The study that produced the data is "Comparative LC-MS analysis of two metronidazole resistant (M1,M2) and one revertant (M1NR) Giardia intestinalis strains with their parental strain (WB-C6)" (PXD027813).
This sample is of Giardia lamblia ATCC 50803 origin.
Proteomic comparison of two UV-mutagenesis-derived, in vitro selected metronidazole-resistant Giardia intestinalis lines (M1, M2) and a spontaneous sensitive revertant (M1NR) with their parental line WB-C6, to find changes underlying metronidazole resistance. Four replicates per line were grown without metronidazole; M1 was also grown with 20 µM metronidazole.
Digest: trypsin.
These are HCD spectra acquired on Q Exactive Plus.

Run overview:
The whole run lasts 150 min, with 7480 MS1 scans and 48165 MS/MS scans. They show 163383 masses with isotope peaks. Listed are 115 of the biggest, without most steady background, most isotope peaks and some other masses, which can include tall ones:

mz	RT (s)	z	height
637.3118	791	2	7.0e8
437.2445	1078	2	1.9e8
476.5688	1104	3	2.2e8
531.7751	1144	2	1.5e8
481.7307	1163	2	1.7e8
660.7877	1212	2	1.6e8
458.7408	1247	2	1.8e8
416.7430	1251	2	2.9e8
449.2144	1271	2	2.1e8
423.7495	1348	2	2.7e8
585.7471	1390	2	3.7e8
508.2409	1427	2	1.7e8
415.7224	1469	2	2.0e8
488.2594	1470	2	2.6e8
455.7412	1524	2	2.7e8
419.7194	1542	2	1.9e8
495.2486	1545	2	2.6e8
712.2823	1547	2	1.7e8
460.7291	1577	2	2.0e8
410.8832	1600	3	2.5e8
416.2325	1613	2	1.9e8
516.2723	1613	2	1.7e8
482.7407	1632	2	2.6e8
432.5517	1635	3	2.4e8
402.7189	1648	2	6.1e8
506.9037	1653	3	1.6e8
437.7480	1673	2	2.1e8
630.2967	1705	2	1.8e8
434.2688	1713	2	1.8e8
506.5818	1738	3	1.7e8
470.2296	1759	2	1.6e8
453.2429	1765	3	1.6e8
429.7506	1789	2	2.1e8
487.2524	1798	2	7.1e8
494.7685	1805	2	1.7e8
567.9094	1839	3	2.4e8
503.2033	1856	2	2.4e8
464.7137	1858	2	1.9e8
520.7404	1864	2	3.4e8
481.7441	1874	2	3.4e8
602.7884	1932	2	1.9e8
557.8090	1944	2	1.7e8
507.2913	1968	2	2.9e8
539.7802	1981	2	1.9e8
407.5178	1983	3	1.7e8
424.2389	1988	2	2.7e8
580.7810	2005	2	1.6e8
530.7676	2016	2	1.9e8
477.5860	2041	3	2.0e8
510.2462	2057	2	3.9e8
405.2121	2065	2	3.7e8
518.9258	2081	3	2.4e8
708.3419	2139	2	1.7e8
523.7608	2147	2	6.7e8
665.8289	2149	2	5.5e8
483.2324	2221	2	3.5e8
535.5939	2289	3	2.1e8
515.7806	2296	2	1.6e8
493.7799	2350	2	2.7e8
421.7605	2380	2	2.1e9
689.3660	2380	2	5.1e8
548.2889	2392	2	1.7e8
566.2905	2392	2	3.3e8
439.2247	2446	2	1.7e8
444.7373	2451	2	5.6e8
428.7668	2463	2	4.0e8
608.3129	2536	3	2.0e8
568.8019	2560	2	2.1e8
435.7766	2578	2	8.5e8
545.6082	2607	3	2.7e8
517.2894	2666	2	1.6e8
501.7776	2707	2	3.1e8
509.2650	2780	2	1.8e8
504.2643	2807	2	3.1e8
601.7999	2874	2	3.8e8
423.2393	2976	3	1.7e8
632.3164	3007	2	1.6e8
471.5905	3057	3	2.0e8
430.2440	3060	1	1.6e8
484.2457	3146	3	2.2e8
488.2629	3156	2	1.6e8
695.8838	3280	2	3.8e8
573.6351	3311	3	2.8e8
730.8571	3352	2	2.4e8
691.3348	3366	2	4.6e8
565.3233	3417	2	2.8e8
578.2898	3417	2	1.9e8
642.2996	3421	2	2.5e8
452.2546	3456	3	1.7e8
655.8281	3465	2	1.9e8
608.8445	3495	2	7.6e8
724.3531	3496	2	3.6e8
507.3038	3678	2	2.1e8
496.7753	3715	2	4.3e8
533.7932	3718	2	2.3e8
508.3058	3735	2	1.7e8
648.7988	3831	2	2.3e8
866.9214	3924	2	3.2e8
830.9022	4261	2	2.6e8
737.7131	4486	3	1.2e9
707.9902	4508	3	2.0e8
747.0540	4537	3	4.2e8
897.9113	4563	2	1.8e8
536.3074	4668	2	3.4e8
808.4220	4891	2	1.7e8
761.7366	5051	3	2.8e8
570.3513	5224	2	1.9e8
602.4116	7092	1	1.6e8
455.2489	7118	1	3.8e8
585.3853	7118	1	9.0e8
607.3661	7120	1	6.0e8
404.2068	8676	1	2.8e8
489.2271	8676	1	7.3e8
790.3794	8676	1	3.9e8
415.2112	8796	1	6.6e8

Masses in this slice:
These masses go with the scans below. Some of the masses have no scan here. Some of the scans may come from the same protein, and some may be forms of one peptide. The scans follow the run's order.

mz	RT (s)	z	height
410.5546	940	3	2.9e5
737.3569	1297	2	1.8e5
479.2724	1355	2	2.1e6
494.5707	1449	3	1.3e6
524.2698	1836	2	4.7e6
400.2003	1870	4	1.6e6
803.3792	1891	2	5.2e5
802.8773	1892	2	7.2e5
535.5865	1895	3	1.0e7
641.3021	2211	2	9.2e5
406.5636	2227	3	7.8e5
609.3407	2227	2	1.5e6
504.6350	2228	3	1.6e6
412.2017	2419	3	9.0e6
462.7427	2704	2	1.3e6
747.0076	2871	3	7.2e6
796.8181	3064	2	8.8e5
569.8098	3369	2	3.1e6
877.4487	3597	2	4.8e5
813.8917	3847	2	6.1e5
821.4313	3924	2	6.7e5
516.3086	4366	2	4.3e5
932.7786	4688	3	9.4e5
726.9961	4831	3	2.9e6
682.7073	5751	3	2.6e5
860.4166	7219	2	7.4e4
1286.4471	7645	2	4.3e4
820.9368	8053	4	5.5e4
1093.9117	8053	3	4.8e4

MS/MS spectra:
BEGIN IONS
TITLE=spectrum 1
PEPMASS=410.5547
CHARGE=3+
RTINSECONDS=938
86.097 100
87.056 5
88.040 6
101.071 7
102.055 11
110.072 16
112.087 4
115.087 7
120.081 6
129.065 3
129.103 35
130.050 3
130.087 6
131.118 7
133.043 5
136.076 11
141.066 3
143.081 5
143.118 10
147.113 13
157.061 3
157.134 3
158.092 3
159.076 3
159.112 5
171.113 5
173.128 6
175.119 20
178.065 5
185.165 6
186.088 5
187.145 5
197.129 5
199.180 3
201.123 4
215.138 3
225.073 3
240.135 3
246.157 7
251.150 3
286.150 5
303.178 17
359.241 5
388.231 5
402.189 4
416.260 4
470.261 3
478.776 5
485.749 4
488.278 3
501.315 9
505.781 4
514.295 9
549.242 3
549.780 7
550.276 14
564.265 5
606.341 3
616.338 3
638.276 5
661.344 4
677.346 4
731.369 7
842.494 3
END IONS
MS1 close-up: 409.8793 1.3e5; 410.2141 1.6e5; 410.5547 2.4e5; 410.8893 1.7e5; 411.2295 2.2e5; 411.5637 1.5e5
Potential peptides:
1. LQEKDQEIAR: firm, 99%
Ion assignments:
imm. L/I 86.097
imm. D 88.040
imm. Q 101.071
imm. E 102.055
imm. R-NH3 112.087
y1-NH3 158.092
y1 175.119
y2 246.157
y3 359.241
y8-H2O(2+) 485.749
y9-H2O(2+) 549.780
y9-NH3(2+) 550.276
y5 616.338
y6 731.369

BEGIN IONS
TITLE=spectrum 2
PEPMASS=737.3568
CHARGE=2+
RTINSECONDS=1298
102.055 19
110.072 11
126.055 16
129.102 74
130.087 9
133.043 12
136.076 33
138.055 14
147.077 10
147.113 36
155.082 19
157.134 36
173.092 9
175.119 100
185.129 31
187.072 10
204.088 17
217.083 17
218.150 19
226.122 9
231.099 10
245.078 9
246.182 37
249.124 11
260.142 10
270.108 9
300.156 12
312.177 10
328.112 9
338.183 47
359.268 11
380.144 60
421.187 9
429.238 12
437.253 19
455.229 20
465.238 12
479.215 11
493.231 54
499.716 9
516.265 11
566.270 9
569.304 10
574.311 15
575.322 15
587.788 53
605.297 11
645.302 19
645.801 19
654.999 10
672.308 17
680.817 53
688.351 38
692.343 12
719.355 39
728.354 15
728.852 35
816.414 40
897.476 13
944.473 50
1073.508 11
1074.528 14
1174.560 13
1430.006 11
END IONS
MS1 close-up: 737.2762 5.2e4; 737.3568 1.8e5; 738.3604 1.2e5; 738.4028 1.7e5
Potential peptides:
1. IADTEQQNHVYR: firm, 99%
Ion assignments:
imm. E 102.055
imm. H 110.072
imm. Y 136.076
a2 157.134
y1 175.119
b2 185.129
int AD 187.072
int DT 217.083
int TE 231.099
b3 300.156
y2 338.183
y3 437.253
y4 574.311
y9(2+) 587.788
y10(2+) 645.302
y10(2+)+i 645.801
y11-NH3(2+) 672.308
y11(2+) 680.817
y5 688.351
p-H2O(2+) 728.354
p-NH3(2+) 728.852
y6 816.414
y7 944.473
y8 1073.508
y9 1174.560

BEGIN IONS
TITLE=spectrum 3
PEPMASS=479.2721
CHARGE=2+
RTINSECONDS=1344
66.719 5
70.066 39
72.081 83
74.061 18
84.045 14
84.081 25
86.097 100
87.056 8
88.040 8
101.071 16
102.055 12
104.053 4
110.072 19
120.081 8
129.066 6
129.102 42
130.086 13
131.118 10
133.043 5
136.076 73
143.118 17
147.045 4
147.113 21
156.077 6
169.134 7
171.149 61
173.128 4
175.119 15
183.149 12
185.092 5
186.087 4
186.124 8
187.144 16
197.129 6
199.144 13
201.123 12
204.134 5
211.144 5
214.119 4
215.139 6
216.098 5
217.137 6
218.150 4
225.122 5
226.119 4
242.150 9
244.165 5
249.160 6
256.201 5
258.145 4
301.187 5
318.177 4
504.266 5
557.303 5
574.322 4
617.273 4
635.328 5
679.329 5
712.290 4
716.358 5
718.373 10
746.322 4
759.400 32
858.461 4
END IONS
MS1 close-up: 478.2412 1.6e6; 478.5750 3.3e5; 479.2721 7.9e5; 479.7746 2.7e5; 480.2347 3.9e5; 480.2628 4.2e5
Potential peptides:
1. VVGQQDLAK: firm, 99%
Ion assignments:
imm. V 72.081
imm. Q-NH3 84.045
imm. K-NH3 84.081
imm. L/I 86.097
imm. D 88.040
imm. Q 101.071
y1-H2O 129.102
y1-NH3 130.086
y1 147.113
a2 171.149
b2 199.144
y2-NH3 201.123
y2 218.150
y5 574.322
y7 759.400
y8 858.461

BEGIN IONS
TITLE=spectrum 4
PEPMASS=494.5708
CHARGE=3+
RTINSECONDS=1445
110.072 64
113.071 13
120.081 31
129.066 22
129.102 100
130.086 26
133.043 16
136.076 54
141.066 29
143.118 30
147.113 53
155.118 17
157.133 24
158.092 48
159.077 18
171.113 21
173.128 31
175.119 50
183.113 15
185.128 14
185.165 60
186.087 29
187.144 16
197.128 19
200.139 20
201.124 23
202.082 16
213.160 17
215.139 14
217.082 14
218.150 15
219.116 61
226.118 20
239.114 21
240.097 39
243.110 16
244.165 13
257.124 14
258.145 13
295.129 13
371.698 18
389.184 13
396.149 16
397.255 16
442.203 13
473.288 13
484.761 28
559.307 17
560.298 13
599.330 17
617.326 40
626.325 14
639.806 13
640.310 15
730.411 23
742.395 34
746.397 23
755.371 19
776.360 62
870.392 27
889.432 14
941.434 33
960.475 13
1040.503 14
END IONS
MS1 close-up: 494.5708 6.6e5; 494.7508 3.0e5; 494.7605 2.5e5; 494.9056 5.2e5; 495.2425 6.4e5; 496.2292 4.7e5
Potential peptides:
1. NAQQVADENDHLK: firm, 99%
Ion assignments:
imm. H 110.072
y1-H2O 129.102
y1-NH3 130.086
y1 147.113
a2 158.092
b2 186.087
y3 397.255
b4 442.203
y5 626.325
y11-H2O(2+) 639.806
y11-H2O(2+)+i 640.310
y6 755.371
y7 870.392
y8 941.434
y9 1040.503

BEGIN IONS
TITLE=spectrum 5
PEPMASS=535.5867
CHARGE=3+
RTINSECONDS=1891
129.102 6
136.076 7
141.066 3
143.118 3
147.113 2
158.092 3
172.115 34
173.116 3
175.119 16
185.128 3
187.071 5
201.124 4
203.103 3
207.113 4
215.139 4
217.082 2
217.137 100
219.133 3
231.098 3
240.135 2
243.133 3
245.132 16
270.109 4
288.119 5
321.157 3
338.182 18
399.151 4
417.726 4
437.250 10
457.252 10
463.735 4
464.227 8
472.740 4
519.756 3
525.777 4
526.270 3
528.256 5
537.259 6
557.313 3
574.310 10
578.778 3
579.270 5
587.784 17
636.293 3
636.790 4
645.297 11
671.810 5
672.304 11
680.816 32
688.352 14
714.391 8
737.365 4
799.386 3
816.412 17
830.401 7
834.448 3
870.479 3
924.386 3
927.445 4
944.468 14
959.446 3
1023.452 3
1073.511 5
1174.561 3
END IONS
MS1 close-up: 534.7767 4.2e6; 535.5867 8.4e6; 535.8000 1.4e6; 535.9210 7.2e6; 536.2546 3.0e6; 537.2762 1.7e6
Compared with scan 2, the neutral mass is about 131.04 Da heavier. Shared peaks include scan 2's y5, y6, y7, y8, y9, y9(2+), y10(2+) and y11(2+).
Potential peptides:
1. MIADTEQQNHVYR: firm, 99%
Ion assignments:
imm. Y 136.076
y1-NH3 158.092
y1 175.119
int IA 185.128
int AD 187.071
int TE-CO 203.103
int DT 217.082
a2 217.137
int TE 231.098
b2 245.132
int ADT-H2O 270.109
int ADT 288.119
y2-NH3 321.157
y2 338.182
y3 437.250
y7-NH3(2+) 464.227
y7(2+) 472.740
y8-H2O(2+) 528.256
y8(2+) 537.259
y4 574.310
y9-H2O(2+) 578.778
y9-NH3(2+) 579.270
y9(2+) 587.784
y10-H2O(2+) 636.293
y10-NH3(2+) 636.790
y10(2+) 645.297
y11-H2O(2+) 671.810
y11-NH3(2+) 672.304
y11(2+) 680.816
y5 688.352
y12(2+) 737.365
y6-NH3 799.386
y6 816.412
y7-NH3 927.445
y7 944.468
y8 1073.511
y9 1174.561

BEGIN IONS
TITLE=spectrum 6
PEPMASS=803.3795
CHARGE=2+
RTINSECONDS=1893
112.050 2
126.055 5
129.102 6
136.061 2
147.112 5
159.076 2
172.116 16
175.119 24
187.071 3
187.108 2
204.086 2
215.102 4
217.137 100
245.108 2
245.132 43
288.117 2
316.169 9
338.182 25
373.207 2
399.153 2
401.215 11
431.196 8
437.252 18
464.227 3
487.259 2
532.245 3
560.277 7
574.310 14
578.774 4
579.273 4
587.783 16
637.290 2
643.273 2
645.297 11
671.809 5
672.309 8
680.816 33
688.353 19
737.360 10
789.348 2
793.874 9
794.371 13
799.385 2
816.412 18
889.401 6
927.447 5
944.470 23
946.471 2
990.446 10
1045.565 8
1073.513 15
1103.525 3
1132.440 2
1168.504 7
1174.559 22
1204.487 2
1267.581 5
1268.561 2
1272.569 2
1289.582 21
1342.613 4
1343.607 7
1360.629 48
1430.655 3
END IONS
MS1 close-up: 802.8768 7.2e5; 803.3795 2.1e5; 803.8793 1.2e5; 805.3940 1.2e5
Potential peptides:
1. MIADTEQQNHVYR isolated at M+1: firm, 99%
Ion assignments:
int AD-CO 159.076
y1 175.119
int AD 187.071
a2 217.137
b2 245.132
int ADT 288.117
b3 316.169
y2 338.182
b4 431.196
y3 437.252
y7-NH3(2+) 464.227
b5 532.245
y4 574.310
y9-H2O(2+) 578.774
y9-NH3(2+) 579.273
y9(2+) 587.783
b6-H2O 643.273
y10(2+) 645.297
y11-H2O(2+) 671.809
y11-NH3(2+) 672.309
y11(2+) 680.816
y5 688.353
y12(2+) 737.360
b7 789.348
p-H2O(2+) 793.874
p-NH3(2+) 794.371
y6-NH3 799.385
y6 816.412
y7-NH3 927.447
y7 944.470
y8 1073.513
b10 1168.504
y9 1174.559
b11 1267.581
y10-NH3 1272.569
y10 1289.582
y11-H2O 1342.613
y11-NH3 1343.607
y11 1360.629

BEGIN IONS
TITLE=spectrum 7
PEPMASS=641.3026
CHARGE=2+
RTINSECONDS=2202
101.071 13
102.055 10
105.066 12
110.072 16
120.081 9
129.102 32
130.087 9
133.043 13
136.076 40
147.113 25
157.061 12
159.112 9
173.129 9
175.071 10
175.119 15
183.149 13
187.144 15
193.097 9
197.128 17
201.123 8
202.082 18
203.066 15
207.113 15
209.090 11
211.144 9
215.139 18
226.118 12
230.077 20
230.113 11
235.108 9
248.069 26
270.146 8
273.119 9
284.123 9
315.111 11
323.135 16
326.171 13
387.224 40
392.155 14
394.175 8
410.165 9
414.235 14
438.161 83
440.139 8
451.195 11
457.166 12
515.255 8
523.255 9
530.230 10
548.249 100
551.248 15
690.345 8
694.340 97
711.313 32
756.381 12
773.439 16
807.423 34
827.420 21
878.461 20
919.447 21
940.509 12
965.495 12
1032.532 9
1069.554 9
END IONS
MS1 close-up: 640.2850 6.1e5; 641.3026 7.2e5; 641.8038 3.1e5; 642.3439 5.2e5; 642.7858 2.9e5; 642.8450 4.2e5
Potential peptides:
1. SDNSALPADTYK: firm, 99%
Ion assignments:
y1-H2O 129.102
y1-NH3 130.087
imm. Y 136.076
y1 147.113
a2 175.071
b2 203.066
int NSA 273.119
int PAD 284.123
b5-H2O 457.166
y6 694.340
y7 807.423
y8 878.461
y9 965.495

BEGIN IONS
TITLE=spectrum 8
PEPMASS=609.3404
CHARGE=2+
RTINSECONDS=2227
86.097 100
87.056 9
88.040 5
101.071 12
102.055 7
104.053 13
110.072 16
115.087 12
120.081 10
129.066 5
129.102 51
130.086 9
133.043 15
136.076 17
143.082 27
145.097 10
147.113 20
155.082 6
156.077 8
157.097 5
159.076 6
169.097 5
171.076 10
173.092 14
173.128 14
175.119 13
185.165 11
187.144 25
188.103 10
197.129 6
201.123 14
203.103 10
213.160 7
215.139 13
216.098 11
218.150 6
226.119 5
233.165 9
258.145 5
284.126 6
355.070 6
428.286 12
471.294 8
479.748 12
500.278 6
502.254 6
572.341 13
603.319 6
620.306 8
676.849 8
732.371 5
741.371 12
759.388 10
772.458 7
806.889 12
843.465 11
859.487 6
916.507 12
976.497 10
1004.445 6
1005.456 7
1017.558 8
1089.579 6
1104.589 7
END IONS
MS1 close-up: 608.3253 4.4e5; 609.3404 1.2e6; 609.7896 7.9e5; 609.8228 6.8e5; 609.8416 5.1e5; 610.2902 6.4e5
Potential peptides:
1. KLDIETVGSAGK: good, 90%
Ion assignments:
imm. L/I 86.097
imm. D 88.040
imm. E 102.055
y1-H2O 129.102
y1-NH3 130.086
y1 147.113
int GSA 216.098
y3-NH3 258.145
y10-H2O(2+) 479.748
y6-H2O 500.278
y9-H2O 843.465
y10 976.497
y11 1089.579

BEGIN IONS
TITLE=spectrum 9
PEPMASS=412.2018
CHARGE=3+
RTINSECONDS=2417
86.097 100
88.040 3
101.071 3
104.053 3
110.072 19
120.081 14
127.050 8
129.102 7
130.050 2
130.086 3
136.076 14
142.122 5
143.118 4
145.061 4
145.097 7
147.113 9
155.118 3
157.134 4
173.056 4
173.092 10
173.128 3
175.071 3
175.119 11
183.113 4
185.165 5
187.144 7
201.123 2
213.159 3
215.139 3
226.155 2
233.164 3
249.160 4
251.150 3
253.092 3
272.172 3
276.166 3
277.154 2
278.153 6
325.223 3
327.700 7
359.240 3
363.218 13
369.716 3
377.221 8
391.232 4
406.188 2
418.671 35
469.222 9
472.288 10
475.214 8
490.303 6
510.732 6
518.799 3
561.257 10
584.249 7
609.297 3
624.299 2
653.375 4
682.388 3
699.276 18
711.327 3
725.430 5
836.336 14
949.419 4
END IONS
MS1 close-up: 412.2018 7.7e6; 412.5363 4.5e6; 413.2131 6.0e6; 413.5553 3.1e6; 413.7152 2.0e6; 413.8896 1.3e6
Potential peptides:
1. ITALHDDYMR: tentative, 50%
2. LTALHDDYMR: tentative, 50%
Mass alone cannot separate the I and L versions.
Ion assignments (best match):
imm. L/I 86.097
imm. D 88.040
imm. M 104.053
imm. H 110.072
imm. Y 136.076
int TA-CO 145.097
int TA 173.092
y1 175.119
a2 187.144
b2 215.139
int LH 251.150
int HD 253.092
y6(2+) 418.671
y3 469.222
y7(2+) 475.214
y8(2+) 510.732
y9(2+) 561.257
y4 584.249
y5 699.276
y6 836.336
y7 949.419

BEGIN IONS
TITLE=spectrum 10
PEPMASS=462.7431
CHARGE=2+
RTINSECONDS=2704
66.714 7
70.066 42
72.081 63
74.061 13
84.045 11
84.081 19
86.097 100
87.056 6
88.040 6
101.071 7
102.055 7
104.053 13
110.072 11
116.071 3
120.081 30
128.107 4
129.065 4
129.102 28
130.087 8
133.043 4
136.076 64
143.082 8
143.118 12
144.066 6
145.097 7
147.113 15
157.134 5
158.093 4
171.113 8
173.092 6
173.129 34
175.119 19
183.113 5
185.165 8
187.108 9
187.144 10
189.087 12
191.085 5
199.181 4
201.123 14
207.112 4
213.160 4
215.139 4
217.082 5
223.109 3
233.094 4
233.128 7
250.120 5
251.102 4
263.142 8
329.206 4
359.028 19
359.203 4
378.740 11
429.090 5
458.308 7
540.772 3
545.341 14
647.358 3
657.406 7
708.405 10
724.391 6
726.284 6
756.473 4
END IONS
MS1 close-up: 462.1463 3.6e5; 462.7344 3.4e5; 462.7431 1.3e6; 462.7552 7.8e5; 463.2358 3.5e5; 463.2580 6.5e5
Potential peptides:
1. DTYSAVLR: tentative, 60%
2. something unlisted: tentative, 40%
Ion assignments:
imm. V 72.081
imm. T 74.061
imm. L/I 86.097
a1 88.040
imm. Y 136.076
y1-NH3 158.093
y1 175.119
a2 189.087
b2 217.082
y4 458.308
y5 545.341
y6 708.405

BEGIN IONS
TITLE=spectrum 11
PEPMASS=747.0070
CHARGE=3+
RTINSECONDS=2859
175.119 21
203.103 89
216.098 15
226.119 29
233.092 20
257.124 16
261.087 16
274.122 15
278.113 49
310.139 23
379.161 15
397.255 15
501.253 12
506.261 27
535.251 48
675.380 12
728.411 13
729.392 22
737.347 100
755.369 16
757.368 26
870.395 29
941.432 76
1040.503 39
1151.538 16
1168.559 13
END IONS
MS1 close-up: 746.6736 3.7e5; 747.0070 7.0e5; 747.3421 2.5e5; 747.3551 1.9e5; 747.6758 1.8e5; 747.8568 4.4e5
Potential peptides:
1. YNTSQYNAQQVADENDHLK isolated at M+1: good, 90%
Ion assignments:
int NT 216.098
int QQ 257.124
b2-NH3 261.087
b2 278.113
b3 379.161
y3 397.255
y6 755.369
y7 870.395
y8 941.432
y9 1040.503
y10-NH3 1151.538
y10 1168.559

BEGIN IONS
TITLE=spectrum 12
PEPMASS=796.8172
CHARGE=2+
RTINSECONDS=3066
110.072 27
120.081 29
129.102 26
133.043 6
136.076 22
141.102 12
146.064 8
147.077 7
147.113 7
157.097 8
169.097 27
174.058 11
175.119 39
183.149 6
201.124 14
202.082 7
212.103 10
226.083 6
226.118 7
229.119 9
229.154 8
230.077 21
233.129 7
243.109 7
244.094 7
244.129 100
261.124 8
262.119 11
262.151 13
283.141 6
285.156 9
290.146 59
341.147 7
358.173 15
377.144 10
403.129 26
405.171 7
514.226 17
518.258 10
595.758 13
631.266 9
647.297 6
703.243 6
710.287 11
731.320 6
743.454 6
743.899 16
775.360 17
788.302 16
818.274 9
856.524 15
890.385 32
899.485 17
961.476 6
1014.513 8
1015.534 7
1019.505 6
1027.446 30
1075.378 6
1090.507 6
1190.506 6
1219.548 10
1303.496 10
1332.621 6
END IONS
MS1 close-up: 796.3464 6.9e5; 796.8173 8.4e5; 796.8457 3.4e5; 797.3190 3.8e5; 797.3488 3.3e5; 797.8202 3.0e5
Potential peptides:
1. (+42.01)-MNDYHDQELDDR: firm, 99%
Ion assignments:
imm. H 110.072
imm. Y 136.076
a1 146.064
b1 174.058
y1 175.119
int LD-CO 201.124
int ND-CO 202.082
int LD 229.119
int ND 230.077
int DQ 244.094
y2 290.146
b3 403.129
y3 405.171
y8(2+) 514.226
y4 518.258
y9(2+) 595.758
y5 647.297
b5 703.243
y11(2+) 710.287
y6 775.360
p-NH3(2+) 788.302
b6 818.274
y7 890.385
y8 1027.446
b8 1075.378
y9 1190.506
b10 1303.496

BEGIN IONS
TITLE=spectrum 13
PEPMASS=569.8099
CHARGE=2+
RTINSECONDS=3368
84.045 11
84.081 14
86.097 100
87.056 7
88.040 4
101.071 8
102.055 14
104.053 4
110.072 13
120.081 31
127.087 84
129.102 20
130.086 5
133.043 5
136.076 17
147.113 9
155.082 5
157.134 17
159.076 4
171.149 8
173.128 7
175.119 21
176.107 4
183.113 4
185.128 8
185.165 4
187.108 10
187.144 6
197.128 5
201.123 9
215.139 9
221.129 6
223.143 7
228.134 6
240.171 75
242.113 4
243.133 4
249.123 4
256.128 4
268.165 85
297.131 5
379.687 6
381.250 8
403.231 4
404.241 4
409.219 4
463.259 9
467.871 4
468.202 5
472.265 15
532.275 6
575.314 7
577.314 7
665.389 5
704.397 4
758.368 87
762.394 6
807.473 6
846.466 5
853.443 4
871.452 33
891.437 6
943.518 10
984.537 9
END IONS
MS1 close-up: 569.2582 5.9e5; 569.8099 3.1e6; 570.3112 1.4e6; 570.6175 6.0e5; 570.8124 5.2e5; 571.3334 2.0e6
Potential peptides: unidentified

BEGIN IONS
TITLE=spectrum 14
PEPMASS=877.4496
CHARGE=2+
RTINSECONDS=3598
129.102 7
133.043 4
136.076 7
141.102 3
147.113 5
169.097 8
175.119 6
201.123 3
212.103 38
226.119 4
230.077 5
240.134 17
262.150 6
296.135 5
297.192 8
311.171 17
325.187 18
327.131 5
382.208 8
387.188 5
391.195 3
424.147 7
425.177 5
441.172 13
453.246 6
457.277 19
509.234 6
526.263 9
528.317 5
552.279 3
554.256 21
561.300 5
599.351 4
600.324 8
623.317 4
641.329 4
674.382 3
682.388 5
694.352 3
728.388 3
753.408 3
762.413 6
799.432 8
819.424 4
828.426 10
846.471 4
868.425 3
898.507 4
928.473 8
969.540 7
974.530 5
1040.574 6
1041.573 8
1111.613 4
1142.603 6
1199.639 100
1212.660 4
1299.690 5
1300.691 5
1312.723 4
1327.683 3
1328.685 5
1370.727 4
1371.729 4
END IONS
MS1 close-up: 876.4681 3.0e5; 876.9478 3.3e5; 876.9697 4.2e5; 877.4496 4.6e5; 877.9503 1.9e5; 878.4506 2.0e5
Potential peptides:
1. NDPNIPQQTALGIESR isolated at M+1: firm, 99%
Ion assignments:
y1 175.119
b2 230.077
y2 262.150
int PNI 325.187
b3 327.131
int GIES 387.188
y3 391.195
b4-NH3 424.147
b4 441.172
int NIPQ 453.246
a5 526.263
b5 554.256
y5 561.300
y11(2+) 600.324
y6 674.382
y7-NH3 728.388
y14-H2O(2+) 753.408
y14(2+) 762.413
y8 846.471
y9 974.530
y11 1199.639
y12 1312.723

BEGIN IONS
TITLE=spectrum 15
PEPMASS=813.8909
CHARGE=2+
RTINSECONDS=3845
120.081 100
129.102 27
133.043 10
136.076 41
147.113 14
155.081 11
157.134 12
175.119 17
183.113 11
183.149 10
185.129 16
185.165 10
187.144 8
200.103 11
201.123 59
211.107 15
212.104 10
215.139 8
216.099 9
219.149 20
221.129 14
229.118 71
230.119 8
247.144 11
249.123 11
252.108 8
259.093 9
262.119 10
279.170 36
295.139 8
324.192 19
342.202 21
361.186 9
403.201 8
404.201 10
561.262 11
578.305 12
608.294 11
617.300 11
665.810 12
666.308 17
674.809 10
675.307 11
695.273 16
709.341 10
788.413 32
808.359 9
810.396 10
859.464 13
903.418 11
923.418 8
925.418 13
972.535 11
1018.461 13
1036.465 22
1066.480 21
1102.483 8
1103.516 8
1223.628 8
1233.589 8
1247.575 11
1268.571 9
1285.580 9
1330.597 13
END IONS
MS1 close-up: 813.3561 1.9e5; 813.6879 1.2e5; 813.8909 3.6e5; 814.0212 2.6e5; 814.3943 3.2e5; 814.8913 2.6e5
Potential peptides:
1. EVIANEEHNPNTFL: good, 85%
2. something unlisted: speculative, 15%
Ion assignments:
imm. F 120.081
int IA-CO 157.134
int IA 185.129
a2 201.123
b2-H2O 211.107
int NP 212.104
int NT 216.099
int TF-CO 221.129
b2 229.118
b2+i 230.119
int TF 249.123
int HN 252.108
int EE 259.093
y2 279.170
b3-H2O 324.192
b3 342.202
b12-H2O(2+) 665.810
b12-H2O(2+)+i 666.308
b12(2+) 674.809
b12(2+)+i 675.307
b9-H2O 1018.461
b9 1036.465
y11 1285.580
b12-H2O 1330.597

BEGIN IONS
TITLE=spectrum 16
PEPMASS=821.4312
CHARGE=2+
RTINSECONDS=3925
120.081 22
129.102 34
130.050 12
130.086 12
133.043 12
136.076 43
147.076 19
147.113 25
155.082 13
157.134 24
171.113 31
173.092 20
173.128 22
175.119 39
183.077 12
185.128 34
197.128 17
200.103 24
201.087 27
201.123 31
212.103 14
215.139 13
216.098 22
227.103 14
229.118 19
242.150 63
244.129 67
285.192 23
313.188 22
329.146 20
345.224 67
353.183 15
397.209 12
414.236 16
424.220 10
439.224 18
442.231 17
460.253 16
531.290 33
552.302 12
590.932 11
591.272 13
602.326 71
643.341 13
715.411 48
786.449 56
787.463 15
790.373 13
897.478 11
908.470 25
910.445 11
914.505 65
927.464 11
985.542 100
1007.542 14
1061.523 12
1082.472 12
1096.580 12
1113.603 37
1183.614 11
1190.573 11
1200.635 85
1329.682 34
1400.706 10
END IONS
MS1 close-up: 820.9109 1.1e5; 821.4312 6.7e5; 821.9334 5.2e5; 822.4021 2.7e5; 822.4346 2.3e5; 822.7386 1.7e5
Potential peptides:
1. LGAAESQAQALAADGLR: firm, 99%
Ion assignments:
int AL-CO 157.134
b2 171.113
int AE-CO 173.092
y1 175.119
int AE-H2O 183.077
int AL 185.128
int QA 200.103
int AE 201.087
int SQ 216.098
b3 242.150
a4 285.192
b4 313.188
int GAAE 329.146
y3 345.224
a5 414.236
b5-H2O 424.220
b5 442.231
y4 460.253
y5 531.290
y6 602.326
y7 715.411
y8 786.449
y9-NH3 897.478
y9 914.505
b10 927.464
y10 985.542
y11-NH3 1096.580
y11 1113.603
y12-NH3 1183.614
y12 1200.635
y13 1329.682
y14 1400.706

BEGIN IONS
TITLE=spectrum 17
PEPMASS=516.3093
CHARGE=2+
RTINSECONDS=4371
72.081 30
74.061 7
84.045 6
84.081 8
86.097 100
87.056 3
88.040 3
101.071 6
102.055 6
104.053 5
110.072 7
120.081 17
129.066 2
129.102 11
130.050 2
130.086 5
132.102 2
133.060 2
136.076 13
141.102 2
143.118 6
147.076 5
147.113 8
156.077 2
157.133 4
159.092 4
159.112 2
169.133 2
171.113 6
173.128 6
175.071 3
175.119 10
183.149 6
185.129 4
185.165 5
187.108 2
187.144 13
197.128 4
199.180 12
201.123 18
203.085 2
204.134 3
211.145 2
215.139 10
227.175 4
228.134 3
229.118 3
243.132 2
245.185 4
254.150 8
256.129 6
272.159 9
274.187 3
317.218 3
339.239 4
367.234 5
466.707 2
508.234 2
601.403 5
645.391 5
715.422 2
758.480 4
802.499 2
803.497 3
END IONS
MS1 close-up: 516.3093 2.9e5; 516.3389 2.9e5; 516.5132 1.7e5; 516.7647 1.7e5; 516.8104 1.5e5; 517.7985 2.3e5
Potential peptides:
1. SSVINTLLGK: firm, 99%
Ion assignments:
imm. V 72.081
imm. T 74.061
imm. K-NH3 84.081
imm. L/I 86.097
imm. N 87.056
y1-H2O 129.102
y1-NH3 130.086
a2 147.076
y1 147.113
b2 175.071
y2-NH3 187.108
y2 204.134
b3-H2O 256.129
y3 317.218
y6 645.391
y7 758.480

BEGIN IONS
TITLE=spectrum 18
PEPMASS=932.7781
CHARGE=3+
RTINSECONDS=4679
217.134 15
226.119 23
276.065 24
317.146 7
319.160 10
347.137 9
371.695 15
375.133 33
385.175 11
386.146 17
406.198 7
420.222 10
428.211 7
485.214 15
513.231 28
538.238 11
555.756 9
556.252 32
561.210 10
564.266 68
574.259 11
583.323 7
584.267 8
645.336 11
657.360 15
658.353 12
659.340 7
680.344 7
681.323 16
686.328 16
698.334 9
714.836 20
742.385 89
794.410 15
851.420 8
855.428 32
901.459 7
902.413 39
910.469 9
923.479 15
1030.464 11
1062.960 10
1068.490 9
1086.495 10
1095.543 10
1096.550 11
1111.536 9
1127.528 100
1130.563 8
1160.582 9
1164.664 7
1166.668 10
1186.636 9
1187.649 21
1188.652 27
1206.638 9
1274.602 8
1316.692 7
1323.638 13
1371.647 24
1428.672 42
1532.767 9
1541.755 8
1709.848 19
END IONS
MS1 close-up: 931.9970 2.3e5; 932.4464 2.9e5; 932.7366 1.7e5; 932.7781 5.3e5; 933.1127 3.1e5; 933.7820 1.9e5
Potential peptides:
1. GSATWAPSEAQPALGPFPQC(+57.02)PPQSSAR isolated at M+1: firm, 99%
Ion assignments:
int QP 226.119
b4 317.146
y7(2+) 371.695
int APSE 385.175
y4 420.222
b5-H2O 485.214
int PSEAQ 513.231
y10-NH3(2+) 555.756
b6-H2O 556.252
y10(2+) 564.266
b6 574.259
int PALGPF 583.323
y6 645.336
y12(2+) 686.328
y13(2+) 714.836
y7 742.385
y16(2+) 855.428
y8 902.413
y9 1030.464
b11-H2O 1068.490
b11 1086.495
y21(2+) 1111.536
y10 1127.528
y11 1274.602
y12 1371.647
y13 1428.672
y14 1541.755
y16 1709.848

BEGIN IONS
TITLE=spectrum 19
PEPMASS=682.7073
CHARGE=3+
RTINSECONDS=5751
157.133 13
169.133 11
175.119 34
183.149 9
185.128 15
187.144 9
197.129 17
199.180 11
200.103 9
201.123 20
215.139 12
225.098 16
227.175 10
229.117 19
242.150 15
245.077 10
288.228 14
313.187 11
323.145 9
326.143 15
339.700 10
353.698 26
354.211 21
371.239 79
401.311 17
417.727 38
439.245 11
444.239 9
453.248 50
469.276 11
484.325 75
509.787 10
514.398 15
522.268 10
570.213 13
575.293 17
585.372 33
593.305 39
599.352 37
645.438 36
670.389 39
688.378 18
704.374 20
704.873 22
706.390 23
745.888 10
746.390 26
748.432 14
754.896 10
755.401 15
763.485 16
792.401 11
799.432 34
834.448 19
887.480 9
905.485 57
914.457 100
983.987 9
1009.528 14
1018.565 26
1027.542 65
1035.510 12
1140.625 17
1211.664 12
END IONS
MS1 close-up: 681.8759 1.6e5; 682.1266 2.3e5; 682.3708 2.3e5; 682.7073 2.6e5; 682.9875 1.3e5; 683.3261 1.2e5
Potential peptides:
1. SHTPVAIQALLDEADIPVR isolated at M+1: firm, 99%
Ion assignments:
int AI-CO 157.133
int PV-CO 169.133
y1 175.119
int AI 185.128
int PV 197.129
int LL-CO 199.180
int QA 200.103
int LD-CO 201.123
b2 225.098
int LL 227.175
int LD 229.117
int IQ 242.150
int DE 245.077
int AIQ 313.187
b3 326.143
b7(2+) 353.698
y3-NH3 354.211
y3 371.239
b8(2+) 417.727
b9-H2O(2+) 444.239
b9(2+) 453.248
y4 484.325
b10(2+) 509.787
b5 522.268
b6-H2O 575.293
b6 593.305
y5 599.352
y6 670.389
b7-H2O 688.378
b7 706.390
y7 799.432
b8 834.448
b9-H2O 887.480
b9 905.485
y8 914.457
y9-H2O 1009.528
b10 1018.565
y9 1027.542
y10 1140.625
y11 1211.664

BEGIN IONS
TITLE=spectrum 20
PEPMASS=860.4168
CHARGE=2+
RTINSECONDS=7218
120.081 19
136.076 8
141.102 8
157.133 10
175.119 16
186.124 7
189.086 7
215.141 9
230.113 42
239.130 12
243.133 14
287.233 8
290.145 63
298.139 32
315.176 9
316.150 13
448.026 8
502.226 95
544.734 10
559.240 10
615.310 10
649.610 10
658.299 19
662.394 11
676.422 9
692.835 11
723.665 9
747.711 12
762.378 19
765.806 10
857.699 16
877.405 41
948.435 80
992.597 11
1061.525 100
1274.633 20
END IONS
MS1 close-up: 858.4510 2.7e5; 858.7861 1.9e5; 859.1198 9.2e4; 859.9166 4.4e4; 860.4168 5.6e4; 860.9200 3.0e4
Potential peptides:
1. DSIENVIADFIPDDR isolated at M+1: firm, 99%
Ion assignments:
imm. F 120.081
y1 175.119
int IE-CO 215.141
int IE 243.133
y2 290.145
b3-H2O 298.139
b3 316.150
y4 502.226
b5 559.240
y5 615.310
b6 658.299
y6 762.378
y7 877.405
y8 948.435
y9 1061.525
y11 1274.633

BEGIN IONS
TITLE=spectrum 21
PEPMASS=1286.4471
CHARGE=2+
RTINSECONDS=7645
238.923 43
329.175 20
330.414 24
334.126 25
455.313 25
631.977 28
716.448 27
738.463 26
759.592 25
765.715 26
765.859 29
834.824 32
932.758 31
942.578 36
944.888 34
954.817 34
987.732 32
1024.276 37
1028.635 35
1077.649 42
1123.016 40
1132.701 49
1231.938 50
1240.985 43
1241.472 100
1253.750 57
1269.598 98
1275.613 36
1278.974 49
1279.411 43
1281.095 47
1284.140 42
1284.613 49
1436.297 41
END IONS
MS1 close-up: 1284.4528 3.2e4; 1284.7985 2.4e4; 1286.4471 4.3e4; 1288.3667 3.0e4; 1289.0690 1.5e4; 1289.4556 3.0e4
Potential peptides: unassigned

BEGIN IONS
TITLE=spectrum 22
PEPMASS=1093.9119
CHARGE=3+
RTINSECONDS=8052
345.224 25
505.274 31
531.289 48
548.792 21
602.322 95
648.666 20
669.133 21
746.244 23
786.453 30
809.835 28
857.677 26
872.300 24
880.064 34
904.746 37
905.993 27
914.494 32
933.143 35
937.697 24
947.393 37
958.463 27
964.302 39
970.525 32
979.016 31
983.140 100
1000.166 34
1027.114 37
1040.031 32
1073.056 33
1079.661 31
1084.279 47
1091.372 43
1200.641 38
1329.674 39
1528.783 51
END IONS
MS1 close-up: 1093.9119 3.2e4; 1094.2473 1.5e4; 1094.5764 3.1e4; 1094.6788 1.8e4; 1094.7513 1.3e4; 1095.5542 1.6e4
Potential peptides:
1. LIQDQQAQIGMLVAQLGAAESQAQALAADGLR isolated at M+1: good, 90%
Ion assignments:
y3 345.224
y5 531.289
y11-NH3(2+) 548.792
y6 602.322
y8 786.453
y9 914.494
y20(2+) 970.525
y12 1200.641
y13 1329.674
y16 1528.783

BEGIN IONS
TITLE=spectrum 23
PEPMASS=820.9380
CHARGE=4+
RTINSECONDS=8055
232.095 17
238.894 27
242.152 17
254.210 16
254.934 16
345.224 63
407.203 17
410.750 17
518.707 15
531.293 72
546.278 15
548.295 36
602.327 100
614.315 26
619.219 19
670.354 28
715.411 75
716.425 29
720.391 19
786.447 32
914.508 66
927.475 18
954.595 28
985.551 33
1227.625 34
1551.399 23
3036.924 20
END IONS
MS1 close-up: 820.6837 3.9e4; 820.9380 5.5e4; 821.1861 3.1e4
Potential peptides:
1. LIQDQQAQIGMLVAQLGAAESQAQALAADGLR isolated at M+2: tentative, 60%
2. something unlisted: tentative, 40%
Ion assignments:
int IQ 242.152
y3 345.224
y5 531.293
y11-H2O(2+) 548.295
y6 602.327
y7 715.411
y8 786.447
y9 914.508
y10 985.551

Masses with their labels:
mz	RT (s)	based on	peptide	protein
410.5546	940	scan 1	LQEKDQEIAR	Ankyrin repeat protein 1 (A0A644FAC6)
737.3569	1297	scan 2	IADTEQQNHVYR	Ankyrin repeat protein 1 (A0A644FAC6)
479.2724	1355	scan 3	VVGQQDLAK	Nucleolar GTP-binding protein 2 (A8B612)
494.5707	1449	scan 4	NAQQVADENDHLK	Ankyrin repeat protein 1 (A0A644FAC6)
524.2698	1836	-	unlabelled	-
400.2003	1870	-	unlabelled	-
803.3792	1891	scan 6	MIADTEQQNHVYR isolated at M+1	Ankyrin repeat protein 1 (A0A644FAC6)
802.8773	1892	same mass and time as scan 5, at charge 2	MIADTEQQNHVYR	Ankyrin repeat protein 1 (A0A644FAC6)
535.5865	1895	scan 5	MIADTEQQNHVYR	Ankyrin repeat protein 1 (A0A644FAC6)
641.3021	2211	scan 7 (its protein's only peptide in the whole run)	SDNSALPADTYK	Uncharacterized protein (A8B4V1) (rests on one peptide)
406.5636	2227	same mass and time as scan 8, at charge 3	KLDIETVGSAGK	ATP-dependent RNA helicase (A8BQS0)
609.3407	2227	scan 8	KLDIETVGSAGK	ATP-dependent RNA helicase (A8BQS0)
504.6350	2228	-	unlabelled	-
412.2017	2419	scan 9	ITALHDDYMR (I or L uncertain)	Ankyrin repeat protein 1 (A0A644FAC6)
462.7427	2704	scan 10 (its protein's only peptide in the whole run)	DTYSAVLR (uncertain)	Uncharacterized protein (A8BE08), if the peptide is right (rests on one peptide)
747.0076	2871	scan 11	YNTSQYNAQQVADENDHLK isolated at M+1	Ankyrin repeat protein 1 (A0A644FAC6)
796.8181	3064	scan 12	(+42.01)-MNDYHDQELDDR	ATP-dependent RNA helicase (A8BQS0)
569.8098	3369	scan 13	unlabelled	-
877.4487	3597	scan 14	NDPNIPQQTALGIESR isolated at M+1	Ankyrin repeat protein 1 (A0A644FAC6)
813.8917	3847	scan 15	EVIANEEHNPNTFL	Nucleolar GTP-binding protein 2 (A8B612)
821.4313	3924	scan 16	LGAAESQAQALAADGLR	Ankyrin repeat protein 1 (A0A644FAC6)
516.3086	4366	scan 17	SSVINTLLGK	Nucleolar GTP-binding protein 2 (A8B612)
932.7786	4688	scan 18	GSATWAPSEAQPALGPFPQC(+57.02)PPQSSAR isolated at M+1	Ankyrin repeat protein 1 (A0A644FAC6)
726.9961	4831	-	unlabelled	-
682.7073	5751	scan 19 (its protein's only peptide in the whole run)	SHTPVAIQALLDEADIPVR isolated at M+1	Uncharacterized protein (A8BE08) (rests on one peptide)
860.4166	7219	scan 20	DSIENVIADFIPDDR isolated at M+1	ATP-dependent RNA helicase (A8BQS0)
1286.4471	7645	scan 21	unlabelled	-
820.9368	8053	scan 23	LIQDQQAQIGMLVAQLGAAESQAQALAADGLR isolated at M+2 (uncertain)	Ankyrin repeat protein 1 (A0A644FAC6), if the peptide is right
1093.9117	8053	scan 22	LIQDQQAQIGMLVAQLGAAESQAQALAADGLR isolated at M+1	Ankyrin repeat protein 1 (A0A644FAC6)

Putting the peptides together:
- Scans 1, 2, 4, 5, 6, 9, 11, 14, 16, 18 and 22: 10 peptides of Ankyrin repeat protein 1 (GL50803_0016532, A0A644FAC6). These scans cover residues 597-615, 647-656, 661-670, 673-688, 694-706 and 708-766 of its 814 residues. Scan 23 may belong here too.
- Scans 3, 15 and 17: 3 peptides of Nucleolar GTP-binding protein 2 (GL50803_0089887, A8B612). These scans cover residues 71-79, 82-95 and 310-319 of its 737 residues.
- Scans 8, 12 and 20: 3 peptides of ATP-dependent RNA helicase (GL50803_0090950, A8BQS0). These scans cover residues 1-12, 537-548 and 707-721 of its 900 residues.